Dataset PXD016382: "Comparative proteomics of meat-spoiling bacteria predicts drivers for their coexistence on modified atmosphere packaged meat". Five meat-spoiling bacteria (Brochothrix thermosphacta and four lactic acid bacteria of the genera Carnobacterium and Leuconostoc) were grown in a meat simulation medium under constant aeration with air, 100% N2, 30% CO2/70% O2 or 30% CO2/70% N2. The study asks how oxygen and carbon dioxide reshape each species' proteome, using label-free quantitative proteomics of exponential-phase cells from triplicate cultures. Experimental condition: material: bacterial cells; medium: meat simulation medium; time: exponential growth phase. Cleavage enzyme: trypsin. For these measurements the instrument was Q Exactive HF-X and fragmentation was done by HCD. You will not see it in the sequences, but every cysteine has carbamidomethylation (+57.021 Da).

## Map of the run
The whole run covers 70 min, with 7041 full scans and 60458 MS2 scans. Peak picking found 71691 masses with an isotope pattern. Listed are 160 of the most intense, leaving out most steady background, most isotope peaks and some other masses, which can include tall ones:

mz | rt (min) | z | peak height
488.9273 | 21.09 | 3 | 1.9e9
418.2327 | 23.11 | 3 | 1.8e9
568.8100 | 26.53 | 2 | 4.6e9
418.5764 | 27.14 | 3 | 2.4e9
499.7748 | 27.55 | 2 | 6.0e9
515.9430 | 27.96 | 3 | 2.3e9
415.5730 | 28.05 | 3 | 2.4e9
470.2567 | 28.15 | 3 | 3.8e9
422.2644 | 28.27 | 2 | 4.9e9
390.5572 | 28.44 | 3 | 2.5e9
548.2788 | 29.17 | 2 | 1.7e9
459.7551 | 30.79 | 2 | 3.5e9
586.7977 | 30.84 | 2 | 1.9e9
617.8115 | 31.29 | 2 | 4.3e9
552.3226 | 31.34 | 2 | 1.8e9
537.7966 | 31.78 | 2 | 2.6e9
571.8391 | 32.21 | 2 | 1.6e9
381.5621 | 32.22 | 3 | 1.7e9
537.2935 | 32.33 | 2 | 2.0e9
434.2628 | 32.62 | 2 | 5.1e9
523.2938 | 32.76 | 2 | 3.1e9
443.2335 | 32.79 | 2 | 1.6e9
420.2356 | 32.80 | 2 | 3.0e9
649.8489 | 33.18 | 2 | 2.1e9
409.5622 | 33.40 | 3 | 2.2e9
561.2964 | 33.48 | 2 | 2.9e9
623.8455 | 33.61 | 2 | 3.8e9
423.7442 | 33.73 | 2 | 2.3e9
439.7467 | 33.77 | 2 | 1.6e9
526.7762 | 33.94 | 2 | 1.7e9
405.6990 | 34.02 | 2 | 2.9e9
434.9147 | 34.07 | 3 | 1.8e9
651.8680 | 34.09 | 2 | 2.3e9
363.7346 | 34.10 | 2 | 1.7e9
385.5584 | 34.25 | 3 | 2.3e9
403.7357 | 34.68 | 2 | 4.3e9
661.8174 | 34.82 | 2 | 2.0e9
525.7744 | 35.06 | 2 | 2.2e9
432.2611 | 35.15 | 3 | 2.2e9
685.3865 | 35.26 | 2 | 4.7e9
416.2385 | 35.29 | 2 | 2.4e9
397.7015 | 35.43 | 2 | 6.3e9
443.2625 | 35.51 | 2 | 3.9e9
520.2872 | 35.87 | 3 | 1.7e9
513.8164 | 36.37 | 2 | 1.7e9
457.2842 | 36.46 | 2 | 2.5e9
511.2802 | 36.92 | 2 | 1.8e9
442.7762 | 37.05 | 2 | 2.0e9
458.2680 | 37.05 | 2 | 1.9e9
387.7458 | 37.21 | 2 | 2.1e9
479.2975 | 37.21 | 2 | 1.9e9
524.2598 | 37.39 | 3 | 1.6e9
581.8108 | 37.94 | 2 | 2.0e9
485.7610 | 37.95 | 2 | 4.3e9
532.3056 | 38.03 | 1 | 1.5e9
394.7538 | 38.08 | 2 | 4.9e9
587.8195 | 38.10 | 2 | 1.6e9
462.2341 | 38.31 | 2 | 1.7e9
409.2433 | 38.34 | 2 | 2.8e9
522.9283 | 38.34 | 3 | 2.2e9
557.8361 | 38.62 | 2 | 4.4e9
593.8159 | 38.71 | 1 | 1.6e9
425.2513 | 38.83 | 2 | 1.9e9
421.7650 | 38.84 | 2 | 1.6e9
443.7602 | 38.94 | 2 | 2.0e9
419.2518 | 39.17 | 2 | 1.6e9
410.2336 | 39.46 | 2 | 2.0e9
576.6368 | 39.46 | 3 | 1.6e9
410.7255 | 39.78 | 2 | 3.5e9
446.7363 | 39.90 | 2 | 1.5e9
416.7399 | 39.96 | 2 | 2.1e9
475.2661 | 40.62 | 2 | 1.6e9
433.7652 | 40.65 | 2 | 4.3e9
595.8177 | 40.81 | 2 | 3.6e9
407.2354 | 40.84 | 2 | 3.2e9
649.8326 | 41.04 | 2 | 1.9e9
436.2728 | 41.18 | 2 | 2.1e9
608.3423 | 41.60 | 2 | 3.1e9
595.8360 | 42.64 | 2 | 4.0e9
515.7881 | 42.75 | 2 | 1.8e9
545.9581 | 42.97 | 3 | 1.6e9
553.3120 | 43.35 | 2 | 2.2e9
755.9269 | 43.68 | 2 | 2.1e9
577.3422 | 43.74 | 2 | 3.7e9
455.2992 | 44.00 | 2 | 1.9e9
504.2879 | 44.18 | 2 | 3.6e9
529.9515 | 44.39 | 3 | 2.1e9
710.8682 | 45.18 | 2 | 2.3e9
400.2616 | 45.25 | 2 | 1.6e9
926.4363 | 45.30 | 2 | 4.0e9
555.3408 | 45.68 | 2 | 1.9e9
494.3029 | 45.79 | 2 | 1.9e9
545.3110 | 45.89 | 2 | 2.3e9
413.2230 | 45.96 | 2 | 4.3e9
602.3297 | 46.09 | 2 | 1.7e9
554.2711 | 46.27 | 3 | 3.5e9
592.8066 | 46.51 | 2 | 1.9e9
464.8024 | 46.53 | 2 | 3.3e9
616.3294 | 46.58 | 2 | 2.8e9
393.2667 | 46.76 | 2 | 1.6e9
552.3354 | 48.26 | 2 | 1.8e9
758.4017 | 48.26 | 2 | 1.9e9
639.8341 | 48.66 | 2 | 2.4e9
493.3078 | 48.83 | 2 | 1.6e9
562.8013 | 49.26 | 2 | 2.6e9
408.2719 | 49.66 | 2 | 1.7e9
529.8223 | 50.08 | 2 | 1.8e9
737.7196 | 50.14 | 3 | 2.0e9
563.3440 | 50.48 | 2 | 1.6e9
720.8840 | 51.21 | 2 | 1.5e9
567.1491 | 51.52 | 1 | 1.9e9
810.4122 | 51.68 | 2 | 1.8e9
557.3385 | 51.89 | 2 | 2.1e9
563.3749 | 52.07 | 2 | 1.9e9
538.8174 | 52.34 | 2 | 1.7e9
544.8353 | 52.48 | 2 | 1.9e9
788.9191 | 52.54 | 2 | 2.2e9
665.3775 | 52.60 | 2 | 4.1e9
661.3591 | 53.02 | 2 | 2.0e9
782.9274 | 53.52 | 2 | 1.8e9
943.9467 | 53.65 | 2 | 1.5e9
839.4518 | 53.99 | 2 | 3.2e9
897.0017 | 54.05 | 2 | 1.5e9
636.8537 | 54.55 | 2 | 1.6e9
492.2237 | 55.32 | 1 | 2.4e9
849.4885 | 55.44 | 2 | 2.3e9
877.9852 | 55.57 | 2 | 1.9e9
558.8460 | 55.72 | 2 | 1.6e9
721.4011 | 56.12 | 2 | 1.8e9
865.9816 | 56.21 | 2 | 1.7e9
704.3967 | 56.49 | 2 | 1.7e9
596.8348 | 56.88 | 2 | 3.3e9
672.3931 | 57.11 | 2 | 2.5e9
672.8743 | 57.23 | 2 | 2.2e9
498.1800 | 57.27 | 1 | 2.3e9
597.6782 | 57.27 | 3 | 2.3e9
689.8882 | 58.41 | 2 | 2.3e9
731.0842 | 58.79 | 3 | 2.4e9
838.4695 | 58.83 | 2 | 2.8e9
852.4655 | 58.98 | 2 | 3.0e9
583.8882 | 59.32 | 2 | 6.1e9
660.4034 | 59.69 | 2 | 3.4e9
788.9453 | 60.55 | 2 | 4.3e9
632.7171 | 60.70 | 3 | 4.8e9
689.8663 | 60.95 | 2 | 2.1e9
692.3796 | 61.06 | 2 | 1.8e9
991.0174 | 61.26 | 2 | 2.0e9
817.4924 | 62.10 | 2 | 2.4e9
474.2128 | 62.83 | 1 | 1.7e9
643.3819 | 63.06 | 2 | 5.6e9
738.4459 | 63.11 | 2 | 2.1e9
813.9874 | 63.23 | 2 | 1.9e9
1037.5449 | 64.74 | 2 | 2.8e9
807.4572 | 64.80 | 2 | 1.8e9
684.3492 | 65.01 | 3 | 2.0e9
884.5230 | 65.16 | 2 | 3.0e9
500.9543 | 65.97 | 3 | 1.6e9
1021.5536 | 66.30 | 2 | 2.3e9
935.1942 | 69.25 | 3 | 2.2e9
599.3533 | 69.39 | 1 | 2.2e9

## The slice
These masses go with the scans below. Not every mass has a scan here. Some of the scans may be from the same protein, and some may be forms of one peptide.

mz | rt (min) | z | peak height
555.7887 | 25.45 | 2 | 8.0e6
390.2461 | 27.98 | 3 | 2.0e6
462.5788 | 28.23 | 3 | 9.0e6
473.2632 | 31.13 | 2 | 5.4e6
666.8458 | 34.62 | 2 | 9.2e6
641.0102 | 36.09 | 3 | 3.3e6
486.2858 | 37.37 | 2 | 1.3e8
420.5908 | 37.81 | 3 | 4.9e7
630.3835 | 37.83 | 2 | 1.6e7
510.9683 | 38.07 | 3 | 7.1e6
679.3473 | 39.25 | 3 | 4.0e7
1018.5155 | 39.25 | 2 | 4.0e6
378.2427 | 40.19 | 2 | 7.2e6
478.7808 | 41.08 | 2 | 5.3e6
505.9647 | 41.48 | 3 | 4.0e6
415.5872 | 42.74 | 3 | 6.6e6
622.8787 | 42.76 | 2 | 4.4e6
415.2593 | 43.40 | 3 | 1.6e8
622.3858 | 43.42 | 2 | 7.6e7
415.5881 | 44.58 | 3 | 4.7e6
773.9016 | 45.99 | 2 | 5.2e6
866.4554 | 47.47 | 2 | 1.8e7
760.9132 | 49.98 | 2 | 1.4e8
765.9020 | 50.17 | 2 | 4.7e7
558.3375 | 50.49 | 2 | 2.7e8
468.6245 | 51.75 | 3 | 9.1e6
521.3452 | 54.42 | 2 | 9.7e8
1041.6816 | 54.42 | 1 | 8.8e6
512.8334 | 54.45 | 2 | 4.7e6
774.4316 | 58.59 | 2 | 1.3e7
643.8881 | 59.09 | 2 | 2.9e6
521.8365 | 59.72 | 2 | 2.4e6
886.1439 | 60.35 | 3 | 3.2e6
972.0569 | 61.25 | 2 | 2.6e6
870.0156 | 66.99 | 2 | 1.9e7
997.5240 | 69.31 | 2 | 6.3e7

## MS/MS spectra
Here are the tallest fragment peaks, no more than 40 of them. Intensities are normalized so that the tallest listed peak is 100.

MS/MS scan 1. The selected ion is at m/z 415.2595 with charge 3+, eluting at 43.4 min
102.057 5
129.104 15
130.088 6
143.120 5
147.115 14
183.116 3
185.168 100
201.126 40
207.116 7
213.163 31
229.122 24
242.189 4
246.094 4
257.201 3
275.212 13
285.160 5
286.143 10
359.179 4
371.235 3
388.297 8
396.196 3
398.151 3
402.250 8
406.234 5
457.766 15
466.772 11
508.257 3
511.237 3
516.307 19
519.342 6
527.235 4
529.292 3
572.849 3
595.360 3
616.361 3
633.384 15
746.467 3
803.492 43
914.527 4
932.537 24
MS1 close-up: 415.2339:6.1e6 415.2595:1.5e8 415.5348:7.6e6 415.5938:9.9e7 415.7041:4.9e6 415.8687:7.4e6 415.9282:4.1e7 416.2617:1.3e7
Assignment: VIVEGINMIKK
Estimated confidence: near certain
Close rivals: nothing close
Protein: Large ribosomal subunit protein uL24 (rplX, A0A1D2JVC5)
Marked peaks: a2 185.168 | y7 803.492 | int(VE-CO) 201.126 | b2 213.163 | y8 932.537 | int(VE) 229.122 | y9++ 516.307 | y1-H2O 129.104 | y5 633.384 | y8-H2O++ 457.766 | y1 147.115 | y2 275.212 | y8++ 466.772 | int(VEG) 286.143 | y3 388.297 | y7++ 402.250 | y1-NH3 130.088 | y4 519.342 | imm. E 102.057 | int(GIN) 285.160 | y8-H2O 914.527 | int(INM) 359.179 | int(NM) 246.094 | int(IK) 242.189 | y5-NH3 616.361 | y6 746.467 | y10++ 572.849 | y2-H2O 257.201

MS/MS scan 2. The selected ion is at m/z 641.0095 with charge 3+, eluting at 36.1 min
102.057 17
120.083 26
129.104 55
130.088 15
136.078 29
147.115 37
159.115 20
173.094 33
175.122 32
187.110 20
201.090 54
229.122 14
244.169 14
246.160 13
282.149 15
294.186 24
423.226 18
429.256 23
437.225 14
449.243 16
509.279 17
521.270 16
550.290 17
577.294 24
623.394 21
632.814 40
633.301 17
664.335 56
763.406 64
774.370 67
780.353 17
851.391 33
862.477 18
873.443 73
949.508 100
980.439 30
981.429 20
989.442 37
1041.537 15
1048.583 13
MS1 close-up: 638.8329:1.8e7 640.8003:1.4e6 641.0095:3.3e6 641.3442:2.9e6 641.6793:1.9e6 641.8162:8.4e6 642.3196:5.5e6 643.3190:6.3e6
Assignment: AETKTENVVSVVNTSTNK
Estimated confidence: near certain
Close rivals: nothing close
Protein: NlpC/P60 domain-containing protein (CNY62_07085, A0A291BYC1)
Marked peaks: y9 949.508 | b8 873.443 | b7 774.370 | y7 763.406 | y6 664.335 | y1-H2O 129.104 | b2 201.090 | y1 147.115 | a2 173.094 | int(VS-CO) 159.115 | int(VS) 187.110 | y8 862.477 | y8-NH3++ 423.226 | y5 550.290 | imm. E 102.057 | b10-H2O++ 521.270 | y4 449.243 | y1-NH3 130.088 | b10-H2O 1041.537 | b8++ 437.225 | y10 1048.583

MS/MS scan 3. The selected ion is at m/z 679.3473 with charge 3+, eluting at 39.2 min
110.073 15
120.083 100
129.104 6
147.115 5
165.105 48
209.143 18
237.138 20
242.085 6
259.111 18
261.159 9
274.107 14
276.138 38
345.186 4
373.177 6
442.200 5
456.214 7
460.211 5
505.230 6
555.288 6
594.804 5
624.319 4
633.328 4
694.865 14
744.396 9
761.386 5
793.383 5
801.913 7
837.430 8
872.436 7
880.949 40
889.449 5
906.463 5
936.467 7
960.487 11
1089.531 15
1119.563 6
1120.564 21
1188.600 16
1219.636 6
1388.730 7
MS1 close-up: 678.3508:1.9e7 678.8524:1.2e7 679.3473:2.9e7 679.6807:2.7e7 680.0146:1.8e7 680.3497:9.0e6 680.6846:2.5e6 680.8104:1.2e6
Assignment: FQSADVSIVEAQQKDENK
Estimated confidence: near certain
Close rivals: nothing close
Protein: NlpC/P60 domain-containing protein (CNY62_07085, A0A291BYC1)
Marked peaks: imm. F 120.083 | y16++ 880.949 | b2 276.138 | b2-NH3 259.111 | y10 1188.600 | y9 1089.531 | int(SAD) 274.107 | y12++ 694.865 | y8 960.487 | y2 261.159 | y13++ 744.396 | y15++ 837.430 | y17-NH3++ 936.467 | y12 1388.730 | y14++ 801.913 | y16-NH3++ 872.436 | y1-H2O 129.104 | y3-NH3 373.177 | y4 505.230 | y1 147.115 | y6 761.386 | y10++ 594.804 | y7 889.449 | y5 633.328

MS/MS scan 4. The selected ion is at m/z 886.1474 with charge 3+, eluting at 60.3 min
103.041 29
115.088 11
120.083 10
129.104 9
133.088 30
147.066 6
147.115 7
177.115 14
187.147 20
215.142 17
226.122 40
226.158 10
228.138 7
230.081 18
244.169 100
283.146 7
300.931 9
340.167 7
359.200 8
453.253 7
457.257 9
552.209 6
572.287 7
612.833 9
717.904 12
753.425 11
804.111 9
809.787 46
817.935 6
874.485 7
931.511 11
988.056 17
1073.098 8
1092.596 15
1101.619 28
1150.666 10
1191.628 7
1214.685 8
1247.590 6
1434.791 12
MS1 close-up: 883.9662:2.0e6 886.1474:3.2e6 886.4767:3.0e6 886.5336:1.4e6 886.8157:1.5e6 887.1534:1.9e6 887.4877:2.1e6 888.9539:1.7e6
Assignment: DNPQGGILNIEAPIHMSNVALLDPK
Estimated confidence: near certain
Close rivals: nothing close
Protein: Large ribosomal subunit protein uL24 (rplX, A0A1D2JVC5)
Marked peaks: y2 244.169 | y23+++ 809.787 | int(PQ) 226.122 | y21++ 1101.619 | b2 230.081 | y18++ 988.056 | y13++ 717.904 | y13 1434.791 | y17++ 931.511 | y14++ 753.425 | y2-H2O 226.158 | y1-H2O 129.104 | y11++ 612.833 | y3 359.200 | y20++ 1073.098 | y1 147.115 | int(PQGGI) 453.253 | int(PQG) 283.146 | int(NPQ) 340.167 | int(LN) 228.138 | y16++ 874.485 | b6-NH3 552.209

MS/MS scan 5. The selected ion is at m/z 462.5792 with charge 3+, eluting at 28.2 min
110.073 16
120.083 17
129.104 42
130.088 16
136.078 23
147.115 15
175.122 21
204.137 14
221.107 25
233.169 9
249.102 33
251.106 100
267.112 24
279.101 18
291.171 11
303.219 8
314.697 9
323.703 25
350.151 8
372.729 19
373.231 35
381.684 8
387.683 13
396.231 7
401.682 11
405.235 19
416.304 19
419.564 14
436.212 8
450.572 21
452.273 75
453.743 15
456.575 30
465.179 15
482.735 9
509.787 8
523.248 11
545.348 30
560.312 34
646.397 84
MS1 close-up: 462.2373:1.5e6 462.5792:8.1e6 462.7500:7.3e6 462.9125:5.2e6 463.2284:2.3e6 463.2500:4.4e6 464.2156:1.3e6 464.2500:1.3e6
Assignment: EHTDTRLEISGK
Estimated confidence: near certain
Close rivals: nothing close
Protein: Protein RecA (recA, A0A1D2LR48)
Marked peaks: y8++ 452.273 | y1-H2O 129.104 | y10++ 560.312 | b2-H2O 249.102 | p-H2O+++ 456.575 | b2 267.112 | y1-NH3 130.088 | imm. H 110.073 | b4-H2O 465.179 | y1 147.115 | y2 204.137 | y11+++ 419.564 | y3 291.171 | b8-H2O++ 482.735 | b3-H2O 350.151 | y9++ 509.787

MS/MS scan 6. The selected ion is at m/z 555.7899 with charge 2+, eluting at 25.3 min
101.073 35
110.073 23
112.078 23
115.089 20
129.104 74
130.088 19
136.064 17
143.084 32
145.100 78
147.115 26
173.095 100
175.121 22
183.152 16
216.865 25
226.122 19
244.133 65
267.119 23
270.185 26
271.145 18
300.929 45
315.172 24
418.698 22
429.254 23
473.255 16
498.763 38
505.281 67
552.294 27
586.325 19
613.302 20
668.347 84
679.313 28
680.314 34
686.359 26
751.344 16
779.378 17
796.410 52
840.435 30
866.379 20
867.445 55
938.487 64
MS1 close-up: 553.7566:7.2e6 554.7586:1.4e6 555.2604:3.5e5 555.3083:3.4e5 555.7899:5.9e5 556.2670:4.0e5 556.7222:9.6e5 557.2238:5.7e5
Assignment: TAAAQYGATTR
Estimated confidence: near certain
Close rivals: nothing close
Protein: NlpC/P60 domain-containing protein (CNY62_07085, A0A291BYC1)
Marked peaks: b2 173.095 | y6 668.347 | a2 145.100 | y5 505.281 | b3 244.133 | y9 938.487 | y8 867.445 | y7 796.410 | imm. Q 101.073 | int(AA) 143.084 | b4 315.172 | y1 175.121 | int(AA-CO) 115.089 | b3-H2O 226.122 | int(AAQ) 271.145 | y7-NH3 779.378

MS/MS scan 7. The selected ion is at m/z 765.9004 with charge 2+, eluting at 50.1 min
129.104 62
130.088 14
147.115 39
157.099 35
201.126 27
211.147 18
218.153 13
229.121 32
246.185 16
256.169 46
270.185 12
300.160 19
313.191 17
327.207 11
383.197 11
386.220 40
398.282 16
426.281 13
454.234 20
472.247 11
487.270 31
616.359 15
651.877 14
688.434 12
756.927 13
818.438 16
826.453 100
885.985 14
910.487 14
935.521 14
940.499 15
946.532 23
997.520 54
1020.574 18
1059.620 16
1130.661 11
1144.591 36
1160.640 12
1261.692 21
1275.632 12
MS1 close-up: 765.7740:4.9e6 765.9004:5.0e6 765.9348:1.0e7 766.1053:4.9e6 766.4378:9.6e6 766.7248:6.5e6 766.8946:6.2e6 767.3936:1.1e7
Assignment: VGVMFGNPEITPGGR
Estimated confidence: near certain
Close rivals: nothing close
Protein: Protein RecA (recA, A0A1D2LR48)
Marked peaks: y8 826.453 | a2 129.104 | y10 997.520 | b3 256.169 | y4 386.220 | y11 1144.591 | b2 157.099 | y5 487.270 | int(NPEI) 454.234 | y9 940.499 | y12 1275.632
Likely also present: DLATALKENSELVK/2 at m/z 765.94, with y1 147.115 | b2 229.121 | y2 246.185 | b3 300.160 | b5 472.247 | y7 818.438 | y8 946.532 | y9 1059.620 | y10 1130.661

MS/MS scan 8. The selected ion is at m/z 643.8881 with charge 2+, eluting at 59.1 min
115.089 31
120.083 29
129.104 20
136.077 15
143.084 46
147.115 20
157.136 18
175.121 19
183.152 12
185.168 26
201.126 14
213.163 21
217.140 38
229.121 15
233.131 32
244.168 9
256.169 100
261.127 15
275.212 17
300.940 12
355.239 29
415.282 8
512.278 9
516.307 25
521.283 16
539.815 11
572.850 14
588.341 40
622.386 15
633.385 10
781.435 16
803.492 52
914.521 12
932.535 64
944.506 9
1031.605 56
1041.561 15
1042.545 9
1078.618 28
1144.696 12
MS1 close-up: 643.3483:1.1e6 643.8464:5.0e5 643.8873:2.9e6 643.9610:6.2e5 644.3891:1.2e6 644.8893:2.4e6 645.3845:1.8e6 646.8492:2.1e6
Relative to scan 1, this peptide measures about 43.00 Da heavier. Recurring here: that scan's y1, y2, y5, y7, y8, y9++ and y10++. Shifted by that mass: scan 1's b2 to 256.169.
Assignment: [Carbamyl]-VIVEGINMIKK
Estimated confidence: very likely
Close rivals: nothing close
Protein: Large ribosomal subunit protein uL24 (rplX, A0A1D2JVC5)
Marked peaks: b2 256.169 | y8 932.535 | y9 1031.605 | y7 803.492 | b1 143.084 | a1 115.089 | b3 355.239 | int(IV-CO) 185.168 | y9++ 516.307 | int(IV) 213.163 | y1 147.115 | y1-H2O 129.104 | y2 275.212 | int(VE) 229.121 | int(VE-CO) 201.126 | y10++ 572.850 | y10 1144.696 | y8-H2O 914.521 | y5 633.385

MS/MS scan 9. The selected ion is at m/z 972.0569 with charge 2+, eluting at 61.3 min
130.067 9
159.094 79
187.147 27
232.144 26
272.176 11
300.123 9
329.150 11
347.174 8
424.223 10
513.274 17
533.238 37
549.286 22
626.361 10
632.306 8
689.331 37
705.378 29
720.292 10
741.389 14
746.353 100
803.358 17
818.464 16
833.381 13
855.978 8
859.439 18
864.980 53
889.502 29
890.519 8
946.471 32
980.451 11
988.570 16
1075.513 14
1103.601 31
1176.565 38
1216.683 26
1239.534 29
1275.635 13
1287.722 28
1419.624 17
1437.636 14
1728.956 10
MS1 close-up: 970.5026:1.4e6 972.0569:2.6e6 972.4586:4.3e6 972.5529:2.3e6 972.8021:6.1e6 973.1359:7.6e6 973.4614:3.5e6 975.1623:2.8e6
Assignment: TIPSGSLALDVALGVGGYPR
Estimated confidence: very likely
Close rivals: nothing close
Protein: Protein RecA (recA, A0A1D2LR48)
Marked peaks: y18++ 864.980 | y11 1103.601 | y7 705.378 | y9 889.502 | y13 1287.722 | a2 187.147 | y12 1216.683 | y5 549.286 | int(PSGSLA) 513.274 | y10 988.570 | y8 818.464 | int(PSGS) 329.150 | y2 272.176 | y18 1728.956 | y18-H2O++ 855.978

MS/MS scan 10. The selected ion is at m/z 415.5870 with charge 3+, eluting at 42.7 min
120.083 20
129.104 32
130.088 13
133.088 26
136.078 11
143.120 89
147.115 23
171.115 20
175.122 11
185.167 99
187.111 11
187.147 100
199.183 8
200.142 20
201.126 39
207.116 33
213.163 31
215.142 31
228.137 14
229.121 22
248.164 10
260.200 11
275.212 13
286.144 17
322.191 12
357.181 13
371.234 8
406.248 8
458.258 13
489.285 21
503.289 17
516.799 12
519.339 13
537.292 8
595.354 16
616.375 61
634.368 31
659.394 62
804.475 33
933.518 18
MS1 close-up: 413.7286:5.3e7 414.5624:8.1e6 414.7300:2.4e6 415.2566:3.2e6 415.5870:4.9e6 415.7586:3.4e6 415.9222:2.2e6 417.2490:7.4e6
Against scan 1, this peptide measures about 0.98 Da heavier. Shared peaks include that scan's b2, y1, y2 and y4. Shifted by that mass, divided by the ion's charge: that scan's y5 to 634.368, y7 to 804.475, y8 to 933.518, y9++ to 516.799.
Assignment: VIVEGIN[Deamidated]MIKK
Estimated confidence: near certain
Close rivals: nothing close
Protein: Large ribosomal subunit protein uL24 (rplX, A0A1D2JVC5)
Marked peaks: a2 185.167 | y7 804.475 | y1-H2O 129.104 | b2 213.163 | y5 634.368 | y1 147.115 | y8 933.518 | int(VEG) 286.144 | y2 275.212 | y8-H2O++ 458.258 | y1-NH3 130.088 | y4 519.339 | y9++ 516.799

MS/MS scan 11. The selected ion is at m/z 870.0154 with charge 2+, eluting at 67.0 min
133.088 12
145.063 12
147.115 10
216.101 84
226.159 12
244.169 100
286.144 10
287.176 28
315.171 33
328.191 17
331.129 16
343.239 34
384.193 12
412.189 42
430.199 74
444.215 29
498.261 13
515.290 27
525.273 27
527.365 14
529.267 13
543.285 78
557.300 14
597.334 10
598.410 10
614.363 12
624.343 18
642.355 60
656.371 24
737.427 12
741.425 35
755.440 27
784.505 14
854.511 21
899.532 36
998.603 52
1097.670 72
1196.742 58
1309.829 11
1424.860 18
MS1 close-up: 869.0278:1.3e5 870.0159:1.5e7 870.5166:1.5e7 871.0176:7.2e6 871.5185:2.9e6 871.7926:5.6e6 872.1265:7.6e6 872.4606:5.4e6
Assignment: SGAVDIVVVDSVAALVPK
Estimated confidence: near certain
Close rivals: nothing close
Protein: Protein RecA (recA, A0A1D2LR48)
Marked peaks: y2 244.169 | b3 216.101 | b6 543.285 | b5 430.199 | y11 1097.670 | b7 642.355 | y12 1196.742 | y10 998.603 | b5-H2O 412.189 | y9 899.532 | b8 741.425 | y3 343.239 | b4 315.171 | a4 287.176 | b6-H2O 525.273 | a6 515.290 | y14 1424.860 | b7-H2O 624.343 | int(VDI) 328.191 | y8 784.505 | y5 527.365 | y2-H2O 226.159 | b2 145.063 | a7 614.363 | y13 1309.829 | y1 147.115 | int(AVD) 286.144

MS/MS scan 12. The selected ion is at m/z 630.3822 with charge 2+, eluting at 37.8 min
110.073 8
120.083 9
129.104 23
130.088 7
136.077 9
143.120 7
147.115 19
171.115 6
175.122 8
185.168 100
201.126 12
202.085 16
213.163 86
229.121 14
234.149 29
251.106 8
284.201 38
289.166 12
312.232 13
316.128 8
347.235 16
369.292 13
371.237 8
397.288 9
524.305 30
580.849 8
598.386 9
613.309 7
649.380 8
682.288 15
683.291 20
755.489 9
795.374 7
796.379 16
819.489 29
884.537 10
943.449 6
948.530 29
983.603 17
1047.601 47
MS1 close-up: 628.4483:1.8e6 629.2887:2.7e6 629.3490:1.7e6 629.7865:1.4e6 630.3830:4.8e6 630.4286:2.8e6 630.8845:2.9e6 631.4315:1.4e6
Compared with scan 1, the neutral mass is about 15.99 Da heavier. Shared peaks include scan 1's b2 and y1. Shifted by that mass, divided by the ion's charge: that scan's y5 to 649.380, y7 to 819.489, y8 to 948.530, y9++ to 524.305, y10++ to 580.849.
Assignment: VIVEGINM[Oxidation]IKK
Estimated confidence: near certain
Close rivals: nothing close
Protein: Large ribosomal subunit protein uL24 (rplX, A0A1D2JVC5)
Marked peaks: a2 185.168 | b2 213.163 | y9 1047.601 | y9++ 524.305 | y7 819.489 | y8 948.530 | y1-H2O 129.104 | y1 147.115 | y9-CH4SO 983.603 | int(VE) 229.121 | b3 312.232 | int(VE-CO) 201.126 | y8-CH4SO 884.537 | y7-CH4SO 755.489 | p-CH4SO++ 598.386 | y10++ 580.849 | y5 649.380 | int(GI-CO) 143.120 | y1-NH3 130.088 | int(GI) 171.115

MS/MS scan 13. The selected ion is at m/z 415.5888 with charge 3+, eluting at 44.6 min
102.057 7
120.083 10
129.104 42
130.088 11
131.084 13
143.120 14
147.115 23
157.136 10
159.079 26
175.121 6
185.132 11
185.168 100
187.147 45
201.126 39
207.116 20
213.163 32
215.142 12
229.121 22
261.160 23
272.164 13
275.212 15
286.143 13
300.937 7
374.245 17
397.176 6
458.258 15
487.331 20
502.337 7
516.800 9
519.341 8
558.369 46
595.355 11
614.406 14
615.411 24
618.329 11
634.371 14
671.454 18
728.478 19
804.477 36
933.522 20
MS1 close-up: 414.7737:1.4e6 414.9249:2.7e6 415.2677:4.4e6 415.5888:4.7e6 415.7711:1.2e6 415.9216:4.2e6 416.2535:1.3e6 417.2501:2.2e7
Same precursor as scan 10, but 2 min later. The peaks in common include scan 10's b2, y1, y2, y4, y5, y7, y8 and y9++.
Assignment: VIVEGIN[Deamidated]MIKK
Estimated confidence: near certain
Close rivals: nothing close
Protein: Large ribosomal subunit protein uL24 (rplX, A0A1D2JVC5)
Marked peaks: a2 185.168 | y1-H2O 129.104 | y7 804.477 | b2 213.163 | y1 147.115 | y8 933.522 | y8-H2O++ 458.258 | y2 275.212 | y5 634.371 | int(VEG) 286.143 | y1-NH3 130.088 | y9++ 516.800 | y4 519.341 | imm. E 102.057

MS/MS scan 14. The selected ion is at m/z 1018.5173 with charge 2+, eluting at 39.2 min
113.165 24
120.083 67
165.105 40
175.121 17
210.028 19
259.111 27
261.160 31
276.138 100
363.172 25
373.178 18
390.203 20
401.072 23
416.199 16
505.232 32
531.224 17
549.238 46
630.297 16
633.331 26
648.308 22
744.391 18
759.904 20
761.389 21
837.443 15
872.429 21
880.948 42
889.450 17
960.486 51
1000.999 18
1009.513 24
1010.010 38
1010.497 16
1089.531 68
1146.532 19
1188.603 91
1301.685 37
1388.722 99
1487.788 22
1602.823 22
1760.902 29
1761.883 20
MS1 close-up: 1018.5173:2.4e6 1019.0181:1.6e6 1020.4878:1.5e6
Same neutral mass as scan 3, in a different charge state and at about the same time. Shared peaks include scan 3's y5, y6, y7, y8, y9, y10, y12 and y16++.
Assignment: FQSADVSIVEAQQKDENK
Estimated confidence: near certain
Close rivals: nothing close
Protein: NlpC/P60 domain-containing protein (CNY62_07085, A0A291BYC1)
Marked peaks: b2 276.138 | y12 1388.722 | y10 1188.603 | y9 1089.531 | imm. F 120.083 | y8 960.486 | b5 549.238 | y16++ 880.948 | p-NH3++ 1010.010 | y11 1301.685 | y4 505.232 | y2 261.160 | y16 1760.902 | b2-NH3 259.111 | y5 633.331 | b3 363.172 | p-H2O++ 1009.513 | b6 648.308 | y13 1487.788 | y14 1602.823 | y6 761.389 | y16-NH3++ 872.429 | y3 390.203 | y3-NH3 373.178 | b5-H2O 531.224 | y7 889.450 | b4-H2O 416.199 | b6-H2O 630.297

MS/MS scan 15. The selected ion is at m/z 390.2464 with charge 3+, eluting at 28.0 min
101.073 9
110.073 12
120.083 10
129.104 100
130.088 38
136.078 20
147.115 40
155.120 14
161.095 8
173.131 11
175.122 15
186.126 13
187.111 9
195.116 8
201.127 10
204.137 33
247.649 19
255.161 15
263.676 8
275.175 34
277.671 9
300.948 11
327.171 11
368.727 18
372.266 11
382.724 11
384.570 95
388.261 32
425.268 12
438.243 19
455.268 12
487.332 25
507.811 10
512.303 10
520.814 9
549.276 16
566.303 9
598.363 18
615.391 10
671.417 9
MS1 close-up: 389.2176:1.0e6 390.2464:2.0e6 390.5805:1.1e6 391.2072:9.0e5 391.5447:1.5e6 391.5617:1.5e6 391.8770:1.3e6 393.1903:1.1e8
Assignment: [Delta:H(2)C(2)]-KGDKVQVLAGK
Estimated confidence: very likely
Close rivals: nothing close
Protein: Large ribosomal subunit protein uL24 (rplX, A0A1D2JVC5)
Marked peaks: y1-H2O 129.104 | p-NH3+++ 384.570 | y1 147.115 | y1-NH3 130.088 | y3 275.175 | y2 204.137 | y4 388.261 | y5 487.332 | b4-NH3 438.243 | y6-NH3 598.363 | b1 155.120 | y2-H2O 186.126 | b4 455.268 | b3 327.171 | b7-NH3++ 382.724 | y10++ 507.811 | y6 615.391 | b5++ 277.671 | y2-NH3 187.111 | imm. Q 101.073 | b2-NH3 195.116

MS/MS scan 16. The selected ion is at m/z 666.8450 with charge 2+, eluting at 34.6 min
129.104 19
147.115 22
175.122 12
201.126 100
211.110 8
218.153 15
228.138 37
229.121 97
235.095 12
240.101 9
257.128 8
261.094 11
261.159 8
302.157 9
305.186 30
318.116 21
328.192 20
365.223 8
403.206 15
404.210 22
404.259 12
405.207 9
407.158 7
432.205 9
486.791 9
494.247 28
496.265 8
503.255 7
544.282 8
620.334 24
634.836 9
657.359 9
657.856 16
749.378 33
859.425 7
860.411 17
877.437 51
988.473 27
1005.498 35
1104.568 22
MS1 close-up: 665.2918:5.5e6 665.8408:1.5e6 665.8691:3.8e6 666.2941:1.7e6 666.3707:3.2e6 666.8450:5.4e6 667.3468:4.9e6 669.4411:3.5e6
Assignment: DIVQQESEVSAK
Estimated confidence: near certain
Close rivals: nothing close
Protein: NlpC/P60 domain-containing protein (CNY62_07085, A0A291BYC1)
Marked peaks: a2 201.126 | b2 229.121 | y8 877.437 | int(VQ) 228.138 | y9 1005.498 | y7 749.378 | y3 305.186 | y9-H2O++ 494.247 | y9-NH3 988.473 | y6 620.334 | y10 1104.568 | y1 147.115 | b3 328.192 | y1-H2O 129.104 | y8-NH3 860.411 | y2 218.153 | y4 404.259 | y6-NH3++ 302.157 | b2-H2O 211.110 | int(QQ) 257.128 | y8-H2O 859.425 | y9++ 503.255

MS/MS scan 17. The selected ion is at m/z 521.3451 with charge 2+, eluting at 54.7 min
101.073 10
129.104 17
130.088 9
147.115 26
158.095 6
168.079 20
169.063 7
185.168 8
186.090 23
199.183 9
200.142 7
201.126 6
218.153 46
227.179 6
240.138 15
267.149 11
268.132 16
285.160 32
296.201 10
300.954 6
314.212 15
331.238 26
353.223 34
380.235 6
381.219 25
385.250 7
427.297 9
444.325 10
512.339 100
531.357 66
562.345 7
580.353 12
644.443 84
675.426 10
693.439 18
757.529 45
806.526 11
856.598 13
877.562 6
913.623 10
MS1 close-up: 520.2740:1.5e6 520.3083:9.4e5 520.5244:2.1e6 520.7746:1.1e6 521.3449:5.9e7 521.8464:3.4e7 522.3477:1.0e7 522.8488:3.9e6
Assignment: QGVILSIIAK
Estimated confidence: near certain
Close rivals: nothing close
Protein: Large ribosomal subunit protein uL24 (rplX, A0A1D2JVC5)
Marked peaks: p-H2O++ 512.339 | y6 644.443 | y5 531.357 | y2 218.153 | y7 757.529 | b3 285.160 | y3 331.238 | y1 147.115 | b4-NH3 381.219 | b2 186.090 | b2-H2O 168.079 | b7-H2O 693.439 | y1-H2O 129.104 | b3-NH3 268.132 | y3-NH3 314.212 | y8 856.598 | b6-H2O 580.353 | b3-H2O 267.149 | b8-H2O 806.526 | y9 913.623 | a1 101.073 | y4 444.325 | y4-NH3 427.297 | y1-NH3 130.088 | int(IL-CO) 199.183 | b2-NH3 169.063 | int(SIIA) 385.250 | y2-H2O 200.142 | y2-NH3 201.126 | int(IL) 227.179 | a2 158.095 | b9-H2O 877.562 | b4-H2O 380.235

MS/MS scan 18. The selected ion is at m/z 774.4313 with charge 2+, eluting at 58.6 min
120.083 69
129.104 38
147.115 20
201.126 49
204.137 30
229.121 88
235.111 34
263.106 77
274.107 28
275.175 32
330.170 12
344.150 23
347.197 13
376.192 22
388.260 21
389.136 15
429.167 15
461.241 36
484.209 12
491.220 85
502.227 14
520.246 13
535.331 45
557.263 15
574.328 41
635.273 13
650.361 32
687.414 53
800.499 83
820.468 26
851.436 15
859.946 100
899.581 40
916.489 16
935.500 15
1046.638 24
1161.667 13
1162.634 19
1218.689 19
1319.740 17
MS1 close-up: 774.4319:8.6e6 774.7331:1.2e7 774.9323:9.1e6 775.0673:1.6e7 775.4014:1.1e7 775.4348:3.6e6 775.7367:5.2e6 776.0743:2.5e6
Assignment: none found

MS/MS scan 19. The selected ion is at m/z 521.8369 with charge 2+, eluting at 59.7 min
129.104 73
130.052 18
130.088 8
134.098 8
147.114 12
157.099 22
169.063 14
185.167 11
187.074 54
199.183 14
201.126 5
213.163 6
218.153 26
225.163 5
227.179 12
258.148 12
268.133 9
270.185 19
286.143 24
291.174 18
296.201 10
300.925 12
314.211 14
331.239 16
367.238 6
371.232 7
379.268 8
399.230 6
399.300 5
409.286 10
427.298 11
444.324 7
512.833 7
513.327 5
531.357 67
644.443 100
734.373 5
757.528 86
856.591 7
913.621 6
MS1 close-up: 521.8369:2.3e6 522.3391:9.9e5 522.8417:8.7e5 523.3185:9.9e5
Compared with scan 17, the neutral mass is about 0.98 Da heavier. Recurring here: scan 17's y2, y3, y4, y5, y6, y7, y8 and y9. Shifted by that mass: that scan's b2 to 187.074, b3 to 286.143.
Assignment: Q[Deamidated]GVILSIIAK
Estimated confidence: near certain
Close rivals: nothing close
Protein: Large ribosomal subunit protein uL24 (rplX, A0A1D2JVC5)
Marked peaks: y6 644.443 | y7 757.528 | y1-H2O 129.104 | y5 531.357 | b2 187.074 | y2 218.153 | b3 286.143 | int(GV) 157.099 | int(GVI) 270.185 | y3 331.239 | b2-H2O 169.063 | y3-NH3 314.211 | int(IL-CO) 199.183 | a3 258.148 | y1 147.114 | int(IL) 227.179 | int(VI-CO) 185.167 | y4-NH3 427.298 | b3-H2O 268.133 | y7++ 379.268 | y1-NH3 130.088 | p-H2O++ 512.833 | y8 856.591 | y4 444.324 | a4 371.232 | b4 399.230 | int(VI) 213.163 | y9 913.621 | y2-NH3 201.126 | p-NH3++ 513.327

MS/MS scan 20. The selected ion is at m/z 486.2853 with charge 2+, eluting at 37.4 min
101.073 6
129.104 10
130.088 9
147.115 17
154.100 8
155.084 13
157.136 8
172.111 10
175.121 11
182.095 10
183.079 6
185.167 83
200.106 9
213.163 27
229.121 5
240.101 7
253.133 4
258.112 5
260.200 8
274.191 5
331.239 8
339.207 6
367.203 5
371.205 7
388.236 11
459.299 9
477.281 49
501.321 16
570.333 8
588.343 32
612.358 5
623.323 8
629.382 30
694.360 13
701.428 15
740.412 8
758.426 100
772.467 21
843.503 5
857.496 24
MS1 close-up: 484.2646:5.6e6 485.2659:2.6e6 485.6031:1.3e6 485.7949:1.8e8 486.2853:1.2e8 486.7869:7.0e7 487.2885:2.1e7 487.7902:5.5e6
Assignment: QAALEQALK
Estimated confidence: near certain
Close rivals: nothing close
Protein: Protein RecA (recA, A0A1D2LR48)
Marked peaks: p-H2O++ 477.281 | y5 588.343 | y7 772.467 | y1 147.115 | y6 701.428 | b7-H2O 694.360 | a2 172.111 | y1-H2O 129.104 | b2-H2O 182.095 | y4 459.299 | y1-NH3 130.088 | b2 200.106 | y2 260.200 | b6-H2O 623.323 | y3 331.239 | y5-H2O 570.333 | b2-NH3 183.079 | a1 101.073 | y8 843.503 | b4-NH3 367.203 | b3-H2O 253.133
Likely also present: IVEQLNVR/2 at m/z 485.80, with y1 175.121 | b2 213.163 | y2 274.191 | y3 388.236 | y4 501.321 | y5 629.382 | y6 758.426 | y7 857.496

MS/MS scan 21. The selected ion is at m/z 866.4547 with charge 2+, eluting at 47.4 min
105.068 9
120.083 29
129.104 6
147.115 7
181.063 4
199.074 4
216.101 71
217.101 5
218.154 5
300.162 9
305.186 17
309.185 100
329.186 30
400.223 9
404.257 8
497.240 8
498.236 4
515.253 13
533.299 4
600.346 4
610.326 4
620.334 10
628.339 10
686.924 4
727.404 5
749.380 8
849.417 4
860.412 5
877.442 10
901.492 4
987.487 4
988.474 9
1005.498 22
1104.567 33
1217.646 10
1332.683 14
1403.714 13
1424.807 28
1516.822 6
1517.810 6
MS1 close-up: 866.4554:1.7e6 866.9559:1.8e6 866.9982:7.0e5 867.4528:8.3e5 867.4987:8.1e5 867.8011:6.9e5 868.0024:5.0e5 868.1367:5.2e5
Against scan 16, the neutral mass is about 399.22 Da heavier. The peaks in common include scan 16's y2, y3, y4, y6, y7, y8, y9 and y10. Shifted by that mass: scan 16's b2 to 628.339 (b6 here), b3 to 727.404 (b7 here).
Assignment: SQLADIVQQESEVSAK
Estimated confidence: near certain
Close rivals: nothing close
Protein: NlpC/P60 domain-containing protein (CNY62_07085, A0A291BYC1)
Marked peaks: b2 216.101 | y10 1104.567 | b3 329.186 | y9 1005.498 | y3 305.186 | y12 1332.683 | b5 515.253 | y13 1403.714 | y8 877.442 | y6 620.334 | y11 1217.646 | b6 628.339 | int(LAD) 300.162 | b4 400.223 | y9-NH3 988.474 | b5-H2O 497.240 | y4 404.257 | y7 749.380 | y1 147.115 | y1-H2O 129.104 | b7 727.404 | y2 218.154 | y8-NH3 860.412 | b6-H2O 610.326 | y9-H2O 987.487 | y5 533.299 | a6 600.346 | b2-NH3 199.074

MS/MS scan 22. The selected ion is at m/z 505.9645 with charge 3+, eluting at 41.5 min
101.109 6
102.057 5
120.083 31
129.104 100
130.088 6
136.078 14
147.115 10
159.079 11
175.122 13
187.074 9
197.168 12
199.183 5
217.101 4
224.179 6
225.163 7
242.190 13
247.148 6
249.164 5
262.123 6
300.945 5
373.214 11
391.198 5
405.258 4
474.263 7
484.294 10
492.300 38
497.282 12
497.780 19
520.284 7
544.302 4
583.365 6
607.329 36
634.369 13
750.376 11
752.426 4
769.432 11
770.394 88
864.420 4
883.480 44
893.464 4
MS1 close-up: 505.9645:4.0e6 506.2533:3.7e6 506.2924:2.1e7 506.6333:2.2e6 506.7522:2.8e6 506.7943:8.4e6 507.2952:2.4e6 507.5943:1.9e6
Compared with scan 13, the neutral mass is about 271.13 Da heavier. Recurring here: that scan's y1 and y5. Moved by the same mass: that scan's b2 to 484.294 (b4 here).
Assignment: DRVIVEGIN[Deamidated]MIKK
Estimated confidence: likely
Close rivals: nothing close
Protein: Large ribosomal subunit protein uL24 (rplX, A0A1D2JVC5), if the peptide is right
Marked peaks: y1-H2O 129.104 | y5 634.369 | b7 769.432 | y1 147.115 | b4 484.294 | b5 583.365 | y1-NH3 130.088 | imm. K 101.109 | imm. E 102.057

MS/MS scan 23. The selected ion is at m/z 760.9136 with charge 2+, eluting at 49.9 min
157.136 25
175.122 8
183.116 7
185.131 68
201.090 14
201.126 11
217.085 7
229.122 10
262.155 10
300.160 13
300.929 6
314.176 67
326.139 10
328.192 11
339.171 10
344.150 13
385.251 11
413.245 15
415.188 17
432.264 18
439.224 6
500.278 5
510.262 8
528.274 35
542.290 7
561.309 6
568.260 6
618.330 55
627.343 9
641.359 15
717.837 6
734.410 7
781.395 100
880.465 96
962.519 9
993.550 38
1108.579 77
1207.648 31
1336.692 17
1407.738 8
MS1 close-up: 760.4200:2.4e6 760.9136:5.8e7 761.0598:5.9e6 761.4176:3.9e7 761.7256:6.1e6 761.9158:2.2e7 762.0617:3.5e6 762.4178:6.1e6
Assignment: IAEVDIVYGEGISR
Estimated confidence: near certain
Close rivals: nothing close
Protein: Protein RecA (recA, A0A1D2LR48)
Marked peaks: y7 781.395 | y8 880.465 | y10 1108.579 | b2 185.131 | b3 314.176 | y6 618.330 | y9 993.550 | b5 528.274 | y11 1207.648 | a2 157.136 | y4 432.264 | int(AEVD) 415.188 | y12 1336.692 | b4 413.245 | b6 641.359 | int(AE) 201.090 | int(EVD) 344.150 | int(AEV) 300.160 | int(IS) 201.126 | int(VDI) 328.192 | a4 385.251 | y2 262.155 | int(EV) 229.122 | int(EVD-H2O) 326.139 | y1 175.122 | b5-H2O 510.262 | y13 1407.738 | int(IS-H2O) 183.116 | y5 561.309 | a5 500.278

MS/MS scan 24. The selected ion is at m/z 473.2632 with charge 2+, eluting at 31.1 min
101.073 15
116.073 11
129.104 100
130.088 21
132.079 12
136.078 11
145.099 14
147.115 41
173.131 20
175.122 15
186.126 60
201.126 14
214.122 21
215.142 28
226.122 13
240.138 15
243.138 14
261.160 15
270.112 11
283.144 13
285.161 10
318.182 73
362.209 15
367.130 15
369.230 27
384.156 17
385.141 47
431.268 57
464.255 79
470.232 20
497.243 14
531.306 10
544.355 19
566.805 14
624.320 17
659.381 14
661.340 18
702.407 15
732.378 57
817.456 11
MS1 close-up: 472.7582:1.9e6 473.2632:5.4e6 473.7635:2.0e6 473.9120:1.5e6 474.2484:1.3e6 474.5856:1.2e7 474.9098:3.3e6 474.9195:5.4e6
Assignment: QGTDIIGNK
Estimated confidence: near certain
Close rivals: nothing close
Protein: Protein RecA (recA, A0A1D2LR48)
Marked peaks: y1-H2O 129.104 | p-H2O++ 464.255 | y3 318.182 | y4 431.268 | b4-NH3 385.141 | y1 147.115 | y1-NH3 130.088 | y5 544.355 | b4-H2O 384.156 | y2 261.160 | a1 101.073 | y6 659.381 | b5-H2O 497.243 | b3-NH3 270.112 | y8 817.456 | int(IGN) 285.161

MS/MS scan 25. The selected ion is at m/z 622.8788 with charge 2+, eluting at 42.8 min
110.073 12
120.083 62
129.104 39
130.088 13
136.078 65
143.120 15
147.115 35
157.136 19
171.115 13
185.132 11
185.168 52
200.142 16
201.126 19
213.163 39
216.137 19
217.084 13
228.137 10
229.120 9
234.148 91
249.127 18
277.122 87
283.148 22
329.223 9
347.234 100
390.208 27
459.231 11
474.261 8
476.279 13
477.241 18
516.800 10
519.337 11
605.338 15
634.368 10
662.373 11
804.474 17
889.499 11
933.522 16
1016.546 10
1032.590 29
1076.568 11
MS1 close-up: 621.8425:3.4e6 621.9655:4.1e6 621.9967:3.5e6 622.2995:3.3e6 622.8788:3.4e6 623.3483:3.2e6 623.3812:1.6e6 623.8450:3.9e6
The same neutral mass as scan 13, at another charge, but 2 min earlier. Recurring here: that scan's b2, y1, y4, y5, y7, y8 and y9++.
Assignment: VIVEGIN[Deamidated]MIKK
Estimated confidence: near certain
Close rivals: nothing close
Protein: Large ribosomal subunit protein uL24 (rplX, A0A1D2JVC5)
Marked peaks: a2 185.168 | y1-H2O 129.104 | b2 213.163 | y1 147.115 | y9 1032.590 | y7 804.474 | y8 933.522 | y1-NH3 130.088 | y4 519.337 | y9++ 516.800 | y5 634.368

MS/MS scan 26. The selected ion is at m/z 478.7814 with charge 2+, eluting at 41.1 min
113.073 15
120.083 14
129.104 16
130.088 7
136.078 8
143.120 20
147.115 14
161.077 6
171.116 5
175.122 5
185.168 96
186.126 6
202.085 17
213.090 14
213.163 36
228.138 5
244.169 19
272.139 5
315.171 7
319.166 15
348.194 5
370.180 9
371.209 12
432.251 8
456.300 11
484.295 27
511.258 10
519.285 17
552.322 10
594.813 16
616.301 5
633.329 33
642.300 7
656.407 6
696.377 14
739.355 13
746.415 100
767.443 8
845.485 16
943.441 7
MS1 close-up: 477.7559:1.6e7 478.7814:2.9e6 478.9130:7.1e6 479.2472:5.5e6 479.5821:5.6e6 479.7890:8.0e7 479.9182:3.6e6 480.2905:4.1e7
Assignment: SNVALLDPK
Estimated confidence: toss-up
Close rivals: IPSVQDAVK - long shot
More than one peptide fits the precursor and some of the fragments.
Protein: Large ribosomal subunit protein uL24 (rplX, A0A1D2JVC5), if the peptide is right
Marked peaks for the leading candidate: y2 244.169 | b2 202.085 | y1 147.115 | y1-NH3 130.088 | y6 656.407

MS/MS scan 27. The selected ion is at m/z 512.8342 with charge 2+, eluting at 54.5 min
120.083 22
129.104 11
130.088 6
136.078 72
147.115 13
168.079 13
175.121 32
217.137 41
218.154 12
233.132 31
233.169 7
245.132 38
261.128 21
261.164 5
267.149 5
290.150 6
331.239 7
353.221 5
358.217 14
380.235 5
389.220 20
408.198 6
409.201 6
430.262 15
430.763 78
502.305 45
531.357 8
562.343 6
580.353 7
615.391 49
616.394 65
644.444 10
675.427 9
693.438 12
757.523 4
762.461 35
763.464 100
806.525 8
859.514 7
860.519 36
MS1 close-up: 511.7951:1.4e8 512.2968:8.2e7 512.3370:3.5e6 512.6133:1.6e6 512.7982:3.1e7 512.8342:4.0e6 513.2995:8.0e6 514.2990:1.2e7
Relative to scan 17, this peptide measures about 17.02 Da lighter. The peaks in common include that scan's y1, y2, y3, y5, y6 and y7.
Assignment: [Gln->pyro-Glu]-QGVILSIIAK
Estimated confidence: very likely
Close rivals: nothing close
Protein: Large ribosomal subunit protein uL24 (rplX, A0A1D2JVC5)
Marked peaks: y1 147.115 | y2 218.154 | y1-H2O 129.104 | y6 644.444 | y5 531.357 | y3 331.239 | y1-NH3 130.088 | y7 757.523
Likely also present: YPFLLVDR/2 at m/z 511.80, with y1 175.121 | b2 261.128 | y2 290.150 | y3 389.220 | b3 408.198 | y4 502.305 | y5 615.391 | y6 762.461 | y7 859.514

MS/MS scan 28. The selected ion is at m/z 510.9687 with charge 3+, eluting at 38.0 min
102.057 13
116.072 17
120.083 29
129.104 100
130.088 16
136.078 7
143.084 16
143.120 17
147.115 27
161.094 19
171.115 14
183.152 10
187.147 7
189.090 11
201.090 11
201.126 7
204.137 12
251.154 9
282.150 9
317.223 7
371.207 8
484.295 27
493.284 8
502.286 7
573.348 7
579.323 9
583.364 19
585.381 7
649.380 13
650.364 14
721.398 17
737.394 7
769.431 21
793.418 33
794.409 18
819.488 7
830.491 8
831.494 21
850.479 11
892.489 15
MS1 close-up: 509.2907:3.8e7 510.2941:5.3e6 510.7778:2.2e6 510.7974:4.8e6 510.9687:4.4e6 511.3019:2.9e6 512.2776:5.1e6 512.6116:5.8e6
Relative to scan 12, this peptide measures about 271.13 Da heavier. Shared peaks include scan 12's y1, y5 and y7. Shifted by that mass: that scan's b2 to 484.295 (b4 here), b3 to 583.364 (b5 here).
Assignment: DRVIVEGINM[Oxidation]IKK
Estimated confidence: near certain
Close rivals: nothing close
Protein: Large ribosomal subunit protein uL24 (rplX, A0A1D2JVC5)
Marked peaks: y1-H2O 129.104 | b4 484.295 | y1 147.115 | b7 769.431 | b5 583.364 | y1-NH3 130.088 | imm. E 102.057 | y5 649.380 | b3 371.207 | y5-CH4SO 585.381 | y7 819.488

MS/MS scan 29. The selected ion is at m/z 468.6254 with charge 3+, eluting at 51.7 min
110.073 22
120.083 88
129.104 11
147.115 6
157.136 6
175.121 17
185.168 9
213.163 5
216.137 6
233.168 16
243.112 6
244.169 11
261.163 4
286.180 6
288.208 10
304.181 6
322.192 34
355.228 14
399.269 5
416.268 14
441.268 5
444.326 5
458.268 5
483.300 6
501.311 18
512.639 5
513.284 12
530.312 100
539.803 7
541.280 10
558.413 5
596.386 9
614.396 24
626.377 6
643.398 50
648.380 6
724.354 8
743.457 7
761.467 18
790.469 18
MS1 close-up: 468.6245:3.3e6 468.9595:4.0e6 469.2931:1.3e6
Assignment: SKTIALFINQIR
Estimated confidence: near certain
Close rivals: nothing close
Protein: Protein RecA (recA, A0A1D2LR48)
Marked peaks: y4 530.312 | imm. F 120.083 | y5 643.398 | b6 614.396 | y6 790.469 | b5 501.311 | b7 761.467 | y1 175.121 | int(LF-CO) 233.168 | y3 416.268 | y4-NH3 513.284 | y2 288.208 | b6-H2O 596.386 | b7-H2O 743.457 | b5-H2O 483.300 | b2 216.137 | int(TIA) 286.180 | int(NQ) 243.112 | y5-NH3 626.377 | int(TIAL) 399.269 | int(LF) 261.163

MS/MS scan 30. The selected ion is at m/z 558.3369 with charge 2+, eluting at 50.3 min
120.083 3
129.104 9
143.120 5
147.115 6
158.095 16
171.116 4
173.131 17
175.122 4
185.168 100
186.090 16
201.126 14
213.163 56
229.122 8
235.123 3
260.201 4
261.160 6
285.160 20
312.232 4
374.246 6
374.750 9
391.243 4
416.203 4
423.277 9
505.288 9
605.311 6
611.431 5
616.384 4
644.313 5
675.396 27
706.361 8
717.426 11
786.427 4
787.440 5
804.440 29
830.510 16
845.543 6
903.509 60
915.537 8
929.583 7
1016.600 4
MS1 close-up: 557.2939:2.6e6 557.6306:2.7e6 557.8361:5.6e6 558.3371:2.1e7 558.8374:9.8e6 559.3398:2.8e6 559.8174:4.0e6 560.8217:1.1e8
Compared with scan 1, the neutral mass is about 128.10 Da lighter. Shared peaks include that scan's b2 and y1. Shifted by that mass: scan 1's y3 to 260.201 (y2 here), y4 to 391.243 (y3 here), y5 to 505.288 (y4 here), y7 to 675.396 (y6 here), y8 to 804.440 (y7 here).
Assignment: VIVEGINMIK
Estimated confidence: near certain
Close rivals: nothing close
Protein: Large ribosomal subunit protein uL24 (rplX, A0A1D2JVC5)
Marked peaks: a2 185.168 | y8 903.509 | b2 213.163 | y7 804.440 | y6 675.396 | int(VE-CO) 201.126 | y1-H2O 129.104 | y4 505.288 | int(VE) 229.122 | y1 147.115 | int(GI-CO) 143.120 | int(GI) 171.116 | y7-H2O 786.427 | b3 312.232 | y3 391.243 | y9 1016.600 | int(GINM) 416.203 | y2 260.201
Likely also present: NAVLTLELGGK/2 at m/z 557.84, with b2 186.090 | y3 261.160 | b3 285.160 | y4 374.246 | y7 717.426 | y8 830.510 | y9 929.583

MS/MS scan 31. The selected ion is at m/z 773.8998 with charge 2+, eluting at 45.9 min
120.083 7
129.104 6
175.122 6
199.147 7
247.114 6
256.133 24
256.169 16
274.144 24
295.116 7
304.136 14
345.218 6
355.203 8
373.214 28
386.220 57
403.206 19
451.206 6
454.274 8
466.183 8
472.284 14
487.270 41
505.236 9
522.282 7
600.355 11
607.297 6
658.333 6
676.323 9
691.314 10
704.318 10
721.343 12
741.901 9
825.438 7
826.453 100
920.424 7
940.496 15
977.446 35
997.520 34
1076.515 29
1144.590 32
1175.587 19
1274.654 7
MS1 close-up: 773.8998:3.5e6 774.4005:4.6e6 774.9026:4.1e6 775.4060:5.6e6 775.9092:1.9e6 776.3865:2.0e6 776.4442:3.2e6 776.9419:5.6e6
Against scan 7, the neutral mass is about 16.00 Da heavier. The peaks in common include scan 7's b3, y4, y5, y8, y9, y10 and y11.
Assignment: VGVM[Oxidation]FGNPEITPGGR
Estimated confidence: near certain
Close rivals: nothing close
Protein: Protein RecA (recA, A0A1D2LR48)
Marked peaks: y8 826.453 | y4 386.220 | y5 487.270 | y10 997.520 | y11 1144.590 | int(TPG) 256.133 | b4 403.206 | b3 256.169 | y9 940.496 | int(GVM[Oxidation]) 304.136 | b7 721.343 | y6 600.355 | b7-NH3 704.318 | p-CH4SO++ 741.901 | int(M[Oxidation]FGN) 466.183 | imm. F 120.083 | int(M[Oxidation]F) 295.116 | b6 607.297 | int(VM[Oxidation]) 247.114 | int(GVM[Oxidation]F) 451.206 | a2 129.104 | y1 175.122
Likely also present: SSVVVVGTQWGDEGK/2 at m/z 774.40, with b3 274.144 | b4 373.214 | b5 472.284 | y5 505.236 | y6 691.314 | y8 920.424 | y9 977.446 | y10 1076.515 | y11 1175.587 | y12 1274.654

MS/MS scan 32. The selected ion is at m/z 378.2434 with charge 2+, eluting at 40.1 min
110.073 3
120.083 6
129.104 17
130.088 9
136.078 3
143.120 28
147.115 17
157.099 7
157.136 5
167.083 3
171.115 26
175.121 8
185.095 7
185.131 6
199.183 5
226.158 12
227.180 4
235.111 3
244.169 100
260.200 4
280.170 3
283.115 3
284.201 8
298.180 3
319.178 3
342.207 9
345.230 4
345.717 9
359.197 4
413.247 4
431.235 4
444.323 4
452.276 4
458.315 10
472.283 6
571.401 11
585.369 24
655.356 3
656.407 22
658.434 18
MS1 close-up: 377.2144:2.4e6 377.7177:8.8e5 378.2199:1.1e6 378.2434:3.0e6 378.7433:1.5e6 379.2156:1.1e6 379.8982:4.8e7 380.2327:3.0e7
Relative to scan 4, the neutral mass is about 1900.95 Da lighter. The peaks in common include that scan's y1, y2 and y3.
Assignment: VALLDPK
Estimated confidence: near certain
Close rivals: nothing close
Protein: Large ribosomal subunit protein uL24 (rplX, A0A1D2JVC5)
Marked peaks: y2 244.169 | a2 143.120 | b2 171.115 | y5 585.369 | y6 656.407 | y1-H2O 129.104 | y1 147.115 | y2-H2O 226.158 | int(LLD) 342.207 | y1-NH3 130.088 | b3 284.201 | y4 472.283 | int(AL) 185.131 | int(LL-CO) 199.183 | int(AL-CO) 157.136 | y3 359.197 | int(LL) 227.180 | int(ALLD) 413.247

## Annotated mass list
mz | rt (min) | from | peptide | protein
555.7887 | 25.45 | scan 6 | TAAAQYGATTR | NlpC/P60 domain-containing protein (A0A291BYC1)
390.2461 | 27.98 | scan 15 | [Delta:H(2)C(2)]-KGDKVQVLAGK | rplX
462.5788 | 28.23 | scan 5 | EHTDTRLEISGK | recA
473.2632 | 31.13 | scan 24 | QGTDIIGNK | recA
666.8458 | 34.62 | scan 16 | DIVQQESEVSAK | NlpC/P60 domain-containing protein (A0A291BYC1)
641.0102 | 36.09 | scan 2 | AETKTENVVSVVNTSTNK | NlpC/P60 domain-containing protein (A0A291BYC1)
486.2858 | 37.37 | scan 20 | QAALEQALK | recA
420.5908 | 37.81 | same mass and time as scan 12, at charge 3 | VIVEGINM[Oxidation]IKK | rplX
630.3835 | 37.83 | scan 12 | VIVEGINM[Oxidation]IKK | rplX
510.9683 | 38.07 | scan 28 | DRVIVEGINM[Oxidation]IKK | rplX
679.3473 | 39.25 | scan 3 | FQSADVSIVEAQQKDENK | NlpC/P60 domain-containing protein (A0A291BYC1)
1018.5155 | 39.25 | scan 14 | FQSADVSIVEAQQKDENK | NlpC/P60 domain-containing protein (A0A291BYC1)
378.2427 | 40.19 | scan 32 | VALLDPK | rplX
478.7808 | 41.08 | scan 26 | SNVALLDPK (uncertain) | rplX, if the peptide is right
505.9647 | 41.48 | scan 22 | DRVIVEGIN[Deamidated]MIKK (uncertain) | rplX, if the peptide is right
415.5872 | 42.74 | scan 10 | VIVEGIN[Deamidated]MIKK | rplX
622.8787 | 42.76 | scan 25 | VIVEGIN[Deamidated]MIKK | rplX
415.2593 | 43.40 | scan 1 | VIVEGINMIKK | rplX
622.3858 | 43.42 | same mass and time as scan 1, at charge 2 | VIVEGINMIKK | rplX
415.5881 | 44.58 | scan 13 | VIVEGIN[Deamidated]MIKK | rplX
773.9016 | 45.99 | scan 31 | VGVM[Oxidation]FGNPEITPGGR | recA
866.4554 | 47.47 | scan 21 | SQLADIVQQESEVSAK | NlpC/P60 domain-containing protein (A0A291BYC1)
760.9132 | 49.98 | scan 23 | IAEVDIVYGEGISR | recA
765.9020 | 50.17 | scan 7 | VGVMFGNPEITPGGR | recA
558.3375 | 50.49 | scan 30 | VIVEGINMIK | rplX
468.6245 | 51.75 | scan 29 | SKTIALFINQIR | recA
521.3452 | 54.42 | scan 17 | QGVILSIIAK | rplX
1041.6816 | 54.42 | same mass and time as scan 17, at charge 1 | QGVILSIIAK | rplX
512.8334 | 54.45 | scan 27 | [Gln->pyro-Glu]-QGVILSIIAK | rplX
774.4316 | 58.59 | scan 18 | unknown | -
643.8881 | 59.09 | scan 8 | [Carbamyl]-VIVEGINMIKK | rplX
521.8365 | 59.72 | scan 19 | Q[Deamidated]GVILSIIAK | rplX
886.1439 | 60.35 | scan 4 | DNPQGGILNIEAPIHMSNVALLDPK | rplX
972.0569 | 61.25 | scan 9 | TIPSGSLALDVALGVGGYPR | recA
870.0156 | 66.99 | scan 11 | SGAVDIVVVDSVAALVPK | recA
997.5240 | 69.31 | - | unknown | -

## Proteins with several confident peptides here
- Scans 1, 4, 8, 10, 12, 13, 15, 17, 19, 25, 27, 28, 30 and 32: 7 peptides of Large ribosomal subunit protein uL24 (rplX, A0A1D2JVC5). These scans cover residues 5-15, 20-29, 31-43 and 50-74 of its 102 residues. Scans 22 and 26 may belong here too.
- Scans 2, 3, 6, 14, 16 and 21: 5 peptides of NlpC/P60 domain-containing protein (CNY62_07085, A0A291BYC1). These scans cover residues 55-70, 145-162, 251-268 and 339-349 of its 409 residues.
- Scans 5, 7, 9, 11, 20, 23, 24, 29 and 31: 8 peptides of Protein RecA (recA, A0A1D2LR48). These scans cover residues 5-13, 37-56, 133-150, 183-194, 197-211, 231-239, 255-268 and 309-320 of its 350 residues.